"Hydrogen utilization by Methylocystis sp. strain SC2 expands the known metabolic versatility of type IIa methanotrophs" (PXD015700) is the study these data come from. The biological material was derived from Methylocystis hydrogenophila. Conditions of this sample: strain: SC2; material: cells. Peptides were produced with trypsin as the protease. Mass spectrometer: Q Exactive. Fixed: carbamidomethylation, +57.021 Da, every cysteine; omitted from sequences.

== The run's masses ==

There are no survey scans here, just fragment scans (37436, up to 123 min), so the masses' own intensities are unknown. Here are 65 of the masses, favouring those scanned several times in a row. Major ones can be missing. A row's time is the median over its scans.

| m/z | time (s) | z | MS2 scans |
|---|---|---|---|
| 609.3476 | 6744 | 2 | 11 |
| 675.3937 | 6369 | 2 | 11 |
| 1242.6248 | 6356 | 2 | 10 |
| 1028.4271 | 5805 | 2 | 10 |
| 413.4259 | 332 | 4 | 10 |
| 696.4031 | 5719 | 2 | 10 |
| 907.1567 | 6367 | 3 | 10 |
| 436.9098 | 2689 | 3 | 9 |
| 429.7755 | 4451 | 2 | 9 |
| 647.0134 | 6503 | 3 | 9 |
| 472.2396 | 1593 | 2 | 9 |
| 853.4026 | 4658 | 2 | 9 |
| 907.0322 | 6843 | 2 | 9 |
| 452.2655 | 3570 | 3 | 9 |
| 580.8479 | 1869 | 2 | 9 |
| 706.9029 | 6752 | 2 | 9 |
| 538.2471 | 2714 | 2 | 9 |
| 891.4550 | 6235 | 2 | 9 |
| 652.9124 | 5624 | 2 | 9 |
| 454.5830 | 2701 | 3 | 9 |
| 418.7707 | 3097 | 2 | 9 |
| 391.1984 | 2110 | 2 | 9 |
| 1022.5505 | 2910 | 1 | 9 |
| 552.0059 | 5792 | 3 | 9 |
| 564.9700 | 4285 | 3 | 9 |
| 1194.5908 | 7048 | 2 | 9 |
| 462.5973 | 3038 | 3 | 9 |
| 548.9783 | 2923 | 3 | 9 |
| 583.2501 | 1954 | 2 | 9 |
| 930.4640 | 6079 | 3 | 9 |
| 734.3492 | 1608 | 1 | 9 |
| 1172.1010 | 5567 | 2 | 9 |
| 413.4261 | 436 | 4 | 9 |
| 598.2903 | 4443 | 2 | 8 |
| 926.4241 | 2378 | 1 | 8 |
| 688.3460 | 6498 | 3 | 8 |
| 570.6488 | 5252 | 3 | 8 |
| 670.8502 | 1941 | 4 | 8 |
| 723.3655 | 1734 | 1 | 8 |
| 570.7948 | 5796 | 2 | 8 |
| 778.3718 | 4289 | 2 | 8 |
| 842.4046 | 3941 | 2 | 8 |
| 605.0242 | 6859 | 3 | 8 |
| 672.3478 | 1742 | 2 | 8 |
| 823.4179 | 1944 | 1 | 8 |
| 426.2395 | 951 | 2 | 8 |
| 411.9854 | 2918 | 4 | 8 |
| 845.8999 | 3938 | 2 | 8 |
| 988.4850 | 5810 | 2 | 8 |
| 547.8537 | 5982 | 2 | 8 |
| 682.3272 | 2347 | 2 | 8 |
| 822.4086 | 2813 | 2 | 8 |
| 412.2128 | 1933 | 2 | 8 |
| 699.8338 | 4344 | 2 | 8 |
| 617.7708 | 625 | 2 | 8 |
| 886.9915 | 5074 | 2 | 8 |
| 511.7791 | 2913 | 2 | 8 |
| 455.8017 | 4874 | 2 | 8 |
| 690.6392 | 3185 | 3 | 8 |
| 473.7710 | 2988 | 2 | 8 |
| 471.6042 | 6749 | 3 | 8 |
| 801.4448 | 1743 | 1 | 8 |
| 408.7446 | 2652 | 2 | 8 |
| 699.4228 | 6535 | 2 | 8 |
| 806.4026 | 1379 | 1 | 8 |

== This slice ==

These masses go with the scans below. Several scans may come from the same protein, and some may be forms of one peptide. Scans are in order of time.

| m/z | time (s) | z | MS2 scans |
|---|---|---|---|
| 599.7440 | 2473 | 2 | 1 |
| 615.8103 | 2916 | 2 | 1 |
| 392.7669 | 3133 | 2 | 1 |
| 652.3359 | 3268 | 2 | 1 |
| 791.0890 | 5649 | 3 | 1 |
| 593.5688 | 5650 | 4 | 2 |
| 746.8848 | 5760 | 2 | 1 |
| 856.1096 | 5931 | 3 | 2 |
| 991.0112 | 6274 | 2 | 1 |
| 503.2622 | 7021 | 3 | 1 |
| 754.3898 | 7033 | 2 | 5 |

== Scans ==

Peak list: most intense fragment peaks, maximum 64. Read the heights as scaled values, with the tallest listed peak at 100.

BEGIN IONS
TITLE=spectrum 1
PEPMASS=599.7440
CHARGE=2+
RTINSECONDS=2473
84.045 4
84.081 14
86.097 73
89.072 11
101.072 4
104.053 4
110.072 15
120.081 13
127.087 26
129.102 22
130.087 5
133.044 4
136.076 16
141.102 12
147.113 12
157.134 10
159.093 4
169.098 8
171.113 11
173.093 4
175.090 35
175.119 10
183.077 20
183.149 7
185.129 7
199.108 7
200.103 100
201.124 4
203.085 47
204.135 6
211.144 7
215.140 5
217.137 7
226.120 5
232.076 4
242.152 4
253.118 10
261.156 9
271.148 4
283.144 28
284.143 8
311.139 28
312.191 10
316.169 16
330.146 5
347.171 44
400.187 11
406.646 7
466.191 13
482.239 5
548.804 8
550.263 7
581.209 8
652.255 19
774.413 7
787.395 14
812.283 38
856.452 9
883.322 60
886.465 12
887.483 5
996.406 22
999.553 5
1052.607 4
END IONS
Best hit: AMIACADMCR
Reliability: very high, 99%
What each peak is:
86.097,imm. L/I
104.053,imm. M
133.044,imm. C(cam)
175.090,a(2)
175.119,y(1)
203.085,b(2)
316.169,b(3)
406.646,y(6)²⁺
466.191,y(3)
652.255,y(5)
812.283,y(6)
883.322,y(7)
996.406,y(8)

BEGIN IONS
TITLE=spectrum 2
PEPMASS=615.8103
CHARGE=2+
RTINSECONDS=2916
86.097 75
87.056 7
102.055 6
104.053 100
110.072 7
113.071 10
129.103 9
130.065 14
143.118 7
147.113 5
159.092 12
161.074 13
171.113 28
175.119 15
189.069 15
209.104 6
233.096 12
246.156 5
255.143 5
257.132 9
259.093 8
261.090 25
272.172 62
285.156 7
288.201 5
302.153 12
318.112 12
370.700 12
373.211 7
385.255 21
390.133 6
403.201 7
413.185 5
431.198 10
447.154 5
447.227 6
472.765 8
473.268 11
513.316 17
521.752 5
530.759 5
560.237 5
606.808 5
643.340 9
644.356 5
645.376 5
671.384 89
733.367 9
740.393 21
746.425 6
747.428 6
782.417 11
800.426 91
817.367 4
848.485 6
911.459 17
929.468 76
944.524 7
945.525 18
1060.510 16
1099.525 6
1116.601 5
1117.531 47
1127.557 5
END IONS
Best hit: LGMEEGTQLPR
Reliability: very high, 99%
What each peak is:
86.097,imm. L/I
102.055,imm. E
104.053,imm. M
143.118,a(2)
161.074,int GM-CO
171.113,b(2)
175.119,y(1)
189.069,int GM
233.096,int ME-CO
255.143,y(2)-NH3
259.093,int EE
261.090,int ME
272.172,y(2)
302.153,b(3)
318.112,int GME
385.255,y(3)
390.133,int MEE
403.201,a(4)
413.185,b(4)-H2O
431.198,b(4)
447.154,int GMEE
513.316,y(4)
521.752,y(9)-H2O²⁺
530.759,y(9)²⁺
560.237,b(5)
606.808,parent-H2O²⁺
671.384,y(6)
782.417,y(7)-H2O
800.426,y(7)
911.459,y(8)-H2O
929.468,y(8)
1060.510,y(9)
1099.525,y(10)-H2O
1117.531,y(10)

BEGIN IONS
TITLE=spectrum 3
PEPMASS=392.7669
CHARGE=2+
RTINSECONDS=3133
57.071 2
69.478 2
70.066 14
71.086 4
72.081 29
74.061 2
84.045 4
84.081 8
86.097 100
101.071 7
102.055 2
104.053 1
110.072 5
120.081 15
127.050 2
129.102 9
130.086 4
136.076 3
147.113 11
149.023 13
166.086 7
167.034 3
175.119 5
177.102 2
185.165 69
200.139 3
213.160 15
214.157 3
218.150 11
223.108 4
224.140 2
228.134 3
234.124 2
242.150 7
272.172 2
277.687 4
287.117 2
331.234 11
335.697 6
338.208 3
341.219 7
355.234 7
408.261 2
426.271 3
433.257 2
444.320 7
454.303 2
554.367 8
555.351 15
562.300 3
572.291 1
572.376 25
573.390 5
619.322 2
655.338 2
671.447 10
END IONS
Best hit: LVQLLAK
Reliability: very high, 99%
What each peak is:
72.081,imm. V
84.045,imm. Q-NH3
84.081,imm. K-NH3
86.097,imm. L/I
101.071,imm. Q
129.102,y(1)-H2O
130.086,y(1)-NH3
147.113,y(1)
185.165,a(2)
200.139,y(2)-H2O
213.160,b(2)
214.157,int QL-CO
218.150,y(2)
228.134,int VQ
242.150,int QL
331.234,y(3)
341.219,b(3)
355.234,int QLL
426.271,int QLLA
444.320,y(4)
454.303,b(4)
555.351,y(5)-NH3
572.376,y(5)
671.447,y(6)

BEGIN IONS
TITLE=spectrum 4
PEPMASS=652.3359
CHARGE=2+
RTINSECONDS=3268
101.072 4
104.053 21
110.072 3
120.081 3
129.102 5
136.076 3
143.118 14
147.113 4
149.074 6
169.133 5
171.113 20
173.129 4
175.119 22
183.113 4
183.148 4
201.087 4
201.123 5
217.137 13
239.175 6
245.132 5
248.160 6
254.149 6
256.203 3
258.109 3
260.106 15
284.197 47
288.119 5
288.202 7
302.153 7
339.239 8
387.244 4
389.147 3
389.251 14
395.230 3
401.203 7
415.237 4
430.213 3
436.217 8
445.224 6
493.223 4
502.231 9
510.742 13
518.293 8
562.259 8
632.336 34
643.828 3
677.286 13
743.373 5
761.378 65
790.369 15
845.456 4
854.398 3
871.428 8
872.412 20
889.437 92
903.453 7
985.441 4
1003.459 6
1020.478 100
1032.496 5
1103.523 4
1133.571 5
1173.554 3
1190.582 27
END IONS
Best hit: LGIMQENETIR
Reliability: very high, 99%
What each peak is:
101.072,imm. Q
104.053,imm. M
143.118,a(2)
171.113,b(2)
175.119,y(1)
217.137,int IM-CO
245.132,int IM
256.203,a(3)
258.109,int QE
260.106,int MQ
284.197,b(3)
288.202,y(2)
302.153,int GIM
387.244,a(4)
389.147,int MQE
389.251,y(3)
415.237,b(4)
430.213,int GIMQ
436.217,y(7)-H2O²⁺
445.224,y(7)²⁺
502.231,y(8)-NH3²⁺
510.742,y(8)²⁺
518.293,y(4)
632.336,y(5)
643.828,parent-NH3²⁺
743.373,y(6)-H2O
761.378,y(6)
871.428,y(7)-H2O
872.412,y(7)-NH3
889.437,y(7)
1003.459,y(8)-NH3
1020.478,y(8)
1133.571,y(9)
1173.554,y(10)-NH3
1190.582,y(10)

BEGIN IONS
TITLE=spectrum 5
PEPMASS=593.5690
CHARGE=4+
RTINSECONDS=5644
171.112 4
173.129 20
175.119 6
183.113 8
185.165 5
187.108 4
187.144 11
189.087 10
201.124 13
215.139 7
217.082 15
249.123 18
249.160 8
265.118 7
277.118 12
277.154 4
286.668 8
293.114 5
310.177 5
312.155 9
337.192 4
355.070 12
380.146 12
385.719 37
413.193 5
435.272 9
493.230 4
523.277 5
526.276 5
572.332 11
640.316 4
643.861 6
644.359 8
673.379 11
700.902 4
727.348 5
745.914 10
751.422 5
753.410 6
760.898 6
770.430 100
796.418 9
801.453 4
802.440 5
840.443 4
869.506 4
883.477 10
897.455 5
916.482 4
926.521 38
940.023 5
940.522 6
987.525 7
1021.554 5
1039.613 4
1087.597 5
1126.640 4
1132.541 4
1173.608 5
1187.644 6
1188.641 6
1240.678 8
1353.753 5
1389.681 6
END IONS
Best hit: ISEYIFQHLNSIGVPTHFIR
Reliability: very high, 99%
What each peak is:
171.112,int IG
173.129,a(2)
175.119,y(1)
183.113,b(2)-H2O
189.087,int SE-CO
201.124,b(2)
217.082,int SE
249.160,int YI-CO
265.118,int EY-CO
277.154,int YI
286.668,y(4)²⁺
293.114,int EY
312.155,b(3)-H2O
337.192,y(5)²⁺
380.146,int SEY
385.719,y(6)²⁺
413.193,int FQH
435.272,y(3)
493.230,b(4)
526.276,int IFQH
572.332,y(4)
673.379,y(5)
745.914,y(13)²⁺
770.430,y(6)
869.506,y(7)
883.477,y(15)²⁺
926.521,y(8)
940.023,y(16)²⁺
940.522,y(16)²⁺ isotope
1021.554,y(17)²⁺
1039.613,y(9)
1126.640,y(10)
1240.678,y(11)
1353.753,y(12)

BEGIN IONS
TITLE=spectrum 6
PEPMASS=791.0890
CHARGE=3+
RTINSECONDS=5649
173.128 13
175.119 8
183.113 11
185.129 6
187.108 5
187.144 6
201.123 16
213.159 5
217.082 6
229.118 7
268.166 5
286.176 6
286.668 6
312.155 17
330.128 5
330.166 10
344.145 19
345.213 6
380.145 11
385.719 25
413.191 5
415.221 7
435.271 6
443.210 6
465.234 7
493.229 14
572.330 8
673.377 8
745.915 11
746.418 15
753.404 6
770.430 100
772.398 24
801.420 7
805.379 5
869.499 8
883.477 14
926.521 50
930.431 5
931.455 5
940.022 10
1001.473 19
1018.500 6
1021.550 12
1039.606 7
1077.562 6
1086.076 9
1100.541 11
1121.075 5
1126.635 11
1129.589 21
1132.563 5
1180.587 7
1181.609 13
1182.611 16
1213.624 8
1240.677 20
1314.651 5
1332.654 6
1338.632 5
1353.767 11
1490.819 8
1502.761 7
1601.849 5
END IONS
Same neutral mass as scan 5, in a different charge state and at about the same time. Recurring here: that scan's y(9), y(10), y(11), y(12), y(13)²⁺, y(15)²⁺, y(16)²⁺ and y(17)²⁺.
Best hit: ISEYIFQHLNSIGVPTHFIR
Reliability: very high, 99%
What each peak is:
173.128,a(2)
175.119,y(1)
183.113,b(2)-H2O
201.123,b(2)
217.082,int SE
286.668,y(4)²⁺
312.155,b(3)-H2O
330.166,b(3)
380.145,int SEY
385.719,y(6)²⁺
413.191,int FQH
435.271,y(3)
465.234,a(4)
493.229,b(4)
572.330,y(4)
673.377,y(5)
745.915,y(13)²⁺
746.418,y(13)²⁺ isotope
753.404,y(6)-NH3
770.430,y(6)
801.420,b(14)²⁺
869.499,y(7)
883.477,y(15)²⁺
926.521,y(8)
940.022,y(16)²⁺
1001.473,b(8)-NH3
1018.500,b(8)
1021.550,y(17)²⁺
1039.606,y(9)
1077.562,y(18)-NH3²⁺
1086.076,y(18)²⁺
1121.075,y(19)-NH3²⁺
1126.635,y(10)
1129.589,y(19)²⁺
1240.677,y(11)
1314.651,b(11)-H2O
1332.654,b(11)
1353.767,y(12)
1490.819,y(13)
1502.761,b(13)

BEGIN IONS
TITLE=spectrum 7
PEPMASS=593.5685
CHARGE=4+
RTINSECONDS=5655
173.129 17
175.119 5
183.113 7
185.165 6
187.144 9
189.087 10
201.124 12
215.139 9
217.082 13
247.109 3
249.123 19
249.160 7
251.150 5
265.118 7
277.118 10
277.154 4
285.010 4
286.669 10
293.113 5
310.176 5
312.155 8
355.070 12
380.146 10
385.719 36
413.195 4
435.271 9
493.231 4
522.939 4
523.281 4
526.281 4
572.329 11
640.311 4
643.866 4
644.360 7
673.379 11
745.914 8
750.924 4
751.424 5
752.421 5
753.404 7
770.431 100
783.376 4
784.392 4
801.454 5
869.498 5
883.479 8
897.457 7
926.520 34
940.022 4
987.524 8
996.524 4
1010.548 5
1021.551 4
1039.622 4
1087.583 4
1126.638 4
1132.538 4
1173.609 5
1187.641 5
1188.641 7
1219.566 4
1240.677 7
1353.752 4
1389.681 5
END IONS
The same neutral mass as scan 6, in a different charge state and at about the same time. Recurring here: scan 6's y(8), y(10), y(11), y(12), y(13)²⁺, y(15)²⁺, y(16)²⁺ and y(17)²⁺.
Best hit: ISEYIFQHLNSIGVPTHFIR
Reliability: very high, 99%
What each peak is:
173.129,a(2)
175.119,y(1)
183.113,b(2)-H2O
189.087,int SE-CO
201.124,b(2)
217.082,int SE
249.160,int YI-CO
251.150,int HL
265.118,int EY-CO
277.154,int YI
286.669,y(4)²⁺
293.113,int EY
312.155,b(3)-H2O
380.146,int SEY
385.719,y(6)²⁺
413.195,int FQH
435.271,y(3)
493.231,b(4)
526.281,int IFQH
572.329,y(4)
673.379,y(5)
745.914,y(13)²⁺
752.421,y(6)-H2O
770.431,y(6)
869.498,y(7)
883.479,y(15)²⁺
926.520,y(8)
940.022,y(16)²⁺
1021.551,y(17)²⁺
1126.638,y(10)
1240.677,y(11)
1353.752,y(12)

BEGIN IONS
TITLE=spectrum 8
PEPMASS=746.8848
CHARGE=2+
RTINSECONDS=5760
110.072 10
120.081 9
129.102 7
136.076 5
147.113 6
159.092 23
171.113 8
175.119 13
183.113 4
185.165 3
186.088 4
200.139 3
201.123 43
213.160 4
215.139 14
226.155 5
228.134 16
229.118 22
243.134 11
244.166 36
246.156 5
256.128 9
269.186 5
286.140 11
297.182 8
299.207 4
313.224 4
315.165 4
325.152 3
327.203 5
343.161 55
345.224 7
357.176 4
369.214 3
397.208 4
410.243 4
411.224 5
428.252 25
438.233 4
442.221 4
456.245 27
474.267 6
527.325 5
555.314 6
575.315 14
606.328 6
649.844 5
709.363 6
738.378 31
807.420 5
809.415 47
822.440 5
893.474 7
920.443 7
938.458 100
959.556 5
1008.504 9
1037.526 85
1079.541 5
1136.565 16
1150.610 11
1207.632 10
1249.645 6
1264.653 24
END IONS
Best hit: DLGGLVEAYTEVAR
Reliability: very high, 99%
What each peak is:
136.076,imm. Y
171.113,int LG
175.119,y(1)
185.165,int LV-CO
201.123,a(2)
213.160,int LV
228.134,int LGG
229.118,b(2)
246.156,y(2)
286.140,b(3)
315.165,a(4)
325.152,b(4)-H2O
327.203,int GGLV
343.161,b(4)
345.224,y(3)
428.252,a(5)
438.233,b(5)-H2O
456.245,b(5)
474.267,y(4)
555.314,b(6)
575.315,y(5)
738.378,y(6)
809.415,y(7)
920.443,y(8)-H2O
938.458,y(8)
1037.526,y(9)
1150.610,y(10)
1207.632,y(11)
1264.653,y(12)

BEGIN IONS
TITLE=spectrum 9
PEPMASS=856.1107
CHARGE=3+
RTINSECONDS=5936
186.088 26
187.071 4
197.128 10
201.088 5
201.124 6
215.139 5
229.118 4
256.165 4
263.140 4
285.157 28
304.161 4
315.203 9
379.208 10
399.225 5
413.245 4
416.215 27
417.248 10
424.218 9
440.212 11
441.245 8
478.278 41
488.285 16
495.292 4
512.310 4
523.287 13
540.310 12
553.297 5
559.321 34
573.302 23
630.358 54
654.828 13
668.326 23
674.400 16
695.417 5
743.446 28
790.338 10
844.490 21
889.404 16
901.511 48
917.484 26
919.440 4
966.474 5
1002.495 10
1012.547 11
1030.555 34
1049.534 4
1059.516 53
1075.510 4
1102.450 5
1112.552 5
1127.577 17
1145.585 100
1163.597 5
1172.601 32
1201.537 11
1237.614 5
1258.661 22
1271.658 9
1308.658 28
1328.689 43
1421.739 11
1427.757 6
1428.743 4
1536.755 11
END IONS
Best hit: LAHGVPVGGELDYLDEGTLAAALER
Reliability: very high, 99%
What each peak is:
187.071,int GE
197.128,int VP
201.124,int LD-CO
215.139,int TL
229.118,int LD
256.165,int LAA
304.161,y(2)
379.208,b(4)
417.248,y(3)
440.212,int PVGGE
478.278,b(5)
488.285,y(4)
553.297,int PVGGEL
559.321,y(5)
573.302,b(12)²⁺
630.358,y(6)
654.828,b(13)²⁺
674.400,b(7)
743.446,y(7)
844.490,y(8)
901.511,y(9)
917.484,b(10)
1012.547,b(11)-H2O
1030.555,b(11)
1127.577,b(12)-H2O
1145.585,b(12)
1258.661,y(12)
1308.658,b(13)
1421.739,b(14)
1536.755,b(15)

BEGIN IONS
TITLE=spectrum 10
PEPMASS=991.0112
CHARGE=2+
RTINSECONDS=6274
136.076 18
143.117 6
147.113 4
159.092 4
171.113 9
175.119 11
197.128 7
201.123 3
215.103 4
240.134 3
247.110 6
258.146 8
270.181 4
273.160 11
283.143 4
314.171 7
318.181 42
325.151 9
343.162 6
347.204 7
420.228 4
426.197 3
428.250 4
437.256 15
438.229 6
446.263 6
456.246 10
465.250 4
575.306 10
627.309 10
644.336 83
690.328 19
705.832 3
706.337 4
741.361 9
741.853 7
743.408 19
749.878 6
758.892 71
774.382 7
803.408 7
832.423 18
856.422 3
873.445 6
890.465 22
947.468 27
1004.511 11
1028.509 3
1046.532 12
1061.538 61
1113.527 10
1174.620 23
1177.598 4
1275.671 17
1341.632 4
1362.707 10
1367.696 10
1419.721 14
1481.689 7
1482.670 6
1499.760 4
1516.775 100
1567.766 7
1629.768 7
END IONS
Best hit: LGFFPGSTIGNFVPAEATR
Reliability: very high, 99%
What each peak is:
143.117,a(2)
171.113,b(2)
175.119,y(1)
197.128,int VP
318.181,b(3)
343.162,int PGST
347.204,y(3)
437.256,a(4)
456.246,int PGSTI
465.250,b(4)
627.309,y(6)-NH3
644.336,y(6)
743.408,y(7)
758.892,y(15)²⁺
832.423,y(16)²⁺
873.445,y(8)-NH3
890.465,y(8)
1004.511,y(9)
1061.538,y(10)
1174.620,y(11)
1275.671,y(12)
1362.707,y(13)
1419.721,y(14)
1499.760,y(15)-NH3
1516.775,y(15)

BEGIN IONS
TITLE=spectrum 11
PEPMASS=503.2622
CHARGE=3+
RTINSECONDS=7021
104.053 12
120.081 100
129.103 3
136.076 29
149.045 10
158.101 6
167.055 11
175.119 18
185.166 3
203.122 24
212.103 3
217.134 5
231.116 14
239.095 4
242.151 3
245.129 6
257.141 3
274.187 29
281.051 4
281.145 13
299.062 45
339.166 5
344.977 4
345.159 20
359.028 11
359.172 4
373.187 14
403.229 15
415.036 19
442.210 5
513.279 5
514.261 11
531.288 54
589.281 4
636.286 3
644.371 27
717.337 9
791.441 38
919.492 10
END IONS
Best hit: MVNPFQFLQEVR
Reliability: very high, 99%
What each peak is:
104.053,imm. M
120.081,imm. F
175.119,y(1)
203.122,a(2)
212.103,int NP
217.134,int PF-CO
231.116,b(2)
242.151,int LQ
245.129,int PF
257.141,y(4)-H2O²⁺
274.187,y(2)
345.159,b(3)
359.172,int NPF
373.187,int PFQ
403.229,y(3)
442.210,b(4)
513.279,y(4)-H2O
514.261,y(4)-NH3
531.288,y(4)
589.281,b(5)
644.371,y(5)
717.337,b(6)
791.441,y(6)
919.492,y(7)

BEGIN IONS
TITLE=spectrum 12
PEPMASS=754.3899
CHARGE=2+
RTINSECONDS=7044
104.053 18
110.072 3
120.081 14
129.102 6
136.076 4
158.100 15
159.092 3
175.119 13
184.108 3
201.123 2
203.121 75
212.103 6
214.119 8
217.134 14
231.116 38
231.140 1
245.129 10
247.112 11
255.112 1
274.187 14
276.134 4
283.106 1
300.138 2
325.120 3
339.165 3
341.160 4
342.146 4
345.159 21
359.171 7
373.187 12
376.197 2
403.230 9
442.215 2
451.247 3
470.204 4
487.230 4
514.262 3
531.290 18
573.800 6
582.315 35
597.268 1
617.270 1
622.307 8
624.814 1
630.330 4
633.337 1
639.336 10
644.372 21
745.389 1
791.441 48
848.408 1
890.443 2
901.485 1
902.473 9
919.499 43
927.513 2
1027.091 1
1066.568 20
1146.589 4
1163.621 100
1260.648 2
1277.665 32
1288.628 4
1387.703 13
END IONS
The same neutral mass as scan 11, at another charge and at about the same time. Shared peaks include that scan's b(4), y(1), y(2), y(3), y(4), y(5), y(6) and y(7).
Best hit: MVNPFQFLQEVR
Reliability: very high, 99%
What each peak is:
104.053,imm. M
120.081,imm. F
175.119,y(1)
184.108,int NP-CO
203.121,a(2)
212.103,int NP
214.119,int VN
217.134,int PF-CO
231.116,b(2)
245.129,int PF
274.187,y(2)
276.134,int FQ
345.159,b(3)
359.171,int NPF
373.187,int PFQ
403.230,y(3)
442.215,b(4)
451.247,y(7)-H2O²⁺
487.230,int NPFQ
514.262,y(4)-NH3
531.290,y(4)
573.800,y(9)-NH3²⁺
582.315,y(9)²⁺
630.330,y(10)-H2O²⁺
633.337,int PFQFL
639.336,y(10)²⁺
644.372,y(5)
745.389,parent-H2O²⁺
791.441,y(6)
901.485,y(7)-H2O
902.473,y(7)-NH3
919.499,y(7)
1066.568,y(8)
1146.589,y(9)-NH3
1163.621,y(9)
1260.648,y(10)-NH3
1277.665,y(10)

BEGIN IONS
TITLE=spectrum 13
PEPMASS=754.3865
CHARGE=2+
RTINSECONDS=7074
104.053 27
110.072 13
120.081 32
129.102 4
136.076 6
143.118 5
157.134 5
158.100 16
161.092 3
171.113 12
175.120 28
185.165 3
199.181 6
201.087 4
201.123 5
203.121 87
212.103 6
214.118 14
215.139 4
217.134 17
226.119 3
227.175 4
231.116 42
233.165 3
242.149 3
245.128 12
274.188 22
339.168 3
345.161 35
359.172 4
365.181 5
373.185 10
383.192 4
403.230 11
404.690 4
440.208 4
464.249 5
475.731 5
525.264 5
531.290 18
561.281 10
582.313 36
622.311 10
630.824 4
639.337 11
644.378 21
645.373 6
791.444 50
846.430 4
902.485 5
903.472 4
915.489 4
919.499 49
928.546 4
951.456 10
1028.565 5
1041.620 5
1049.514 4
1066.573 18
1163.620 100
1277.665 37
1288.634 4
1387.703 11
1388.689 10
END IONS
The same neutral mass as scan 11, in a different charge state. Recurring here: that scan's b(3), y(1), y(2), y(3), y(4), y(5), y(6) and y(7).
Best hit: MVNPFQFLQEVR
Reliability: very high, 99%
What each peak is:
104.053,imm. M
120.081,imm. F
175.120,y(1)
203.121,a(2)
212.103,int NP
214.118,int VN
217.134,int PF-CO
231.116,b(2)
242.149,int LQ
245.128,int PF
274.188,y(2)
345.161,b(3)
359.172,int NPF
373.185,int PFQ
403.230,y(3)
531.290,y(4)
582.313,y(9)²⁺
630.824,y(10)-NH3²⁺
639.337,y(10)²⁺
644.378,y(5)
791.444,y(6)
902.485,y(7)-NH3
919.499,y(7)
1066.573,y(8)
1163.620,y(9)
1277.665,y(10)

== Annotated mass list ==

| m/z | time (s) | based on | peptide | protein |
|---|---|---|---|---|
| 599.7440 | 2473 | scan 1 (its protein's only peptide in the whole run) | AMIACADMCR | Four-helix bundle copper-binding protein (A0A3G8M746) (rests on one peptide) |
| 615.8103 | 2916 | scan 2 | LGMEEGTQLPR | purC |
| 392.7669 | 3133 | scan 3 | LVQLLAK | recR |
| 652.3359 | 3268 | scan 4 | LGIMQENETIR | purC |
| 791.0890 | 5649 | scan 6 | ISEYIFQHLNSIGVPTHFIR | purC |
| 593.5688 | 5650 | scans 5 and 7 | ISEYIFQHLNSIGVPTHFIR | purC |
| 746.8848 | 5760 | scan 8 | DLGGLVEAYTEVAR | purC |
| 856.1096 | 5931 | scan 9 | LAHGVPVGGELDYLDEGTLAAALER | recR |
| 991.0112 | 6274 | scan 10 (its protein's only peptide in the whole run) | LGFFPGSTIGNFVPAEATR | egtD (rests on one peptide) |
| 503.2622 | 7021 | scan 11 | MVNPFQFLQEVR | secE |
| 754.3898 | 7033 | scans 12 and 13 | MVNPFQFLQEVR | secE |

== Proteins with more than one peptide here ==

- Scans 2, 4, 5, 6, 7 and 8: 4 peptides of Phosphoribosylaminoimidazole-succinocarboxamide synthase (purC, A0A3G8M972, Methylocystis rosea). These scans cover residues 63-82, 115-125, 231-244 and 246-256 of its 264 residues.
- Scans 3 and 9: 2 peptides of Recombination protein RecR (recR, A0A3G8M5E9, Methylocystis rosea). These scans cover residues 13-19 and 173-197 of its 201 residues.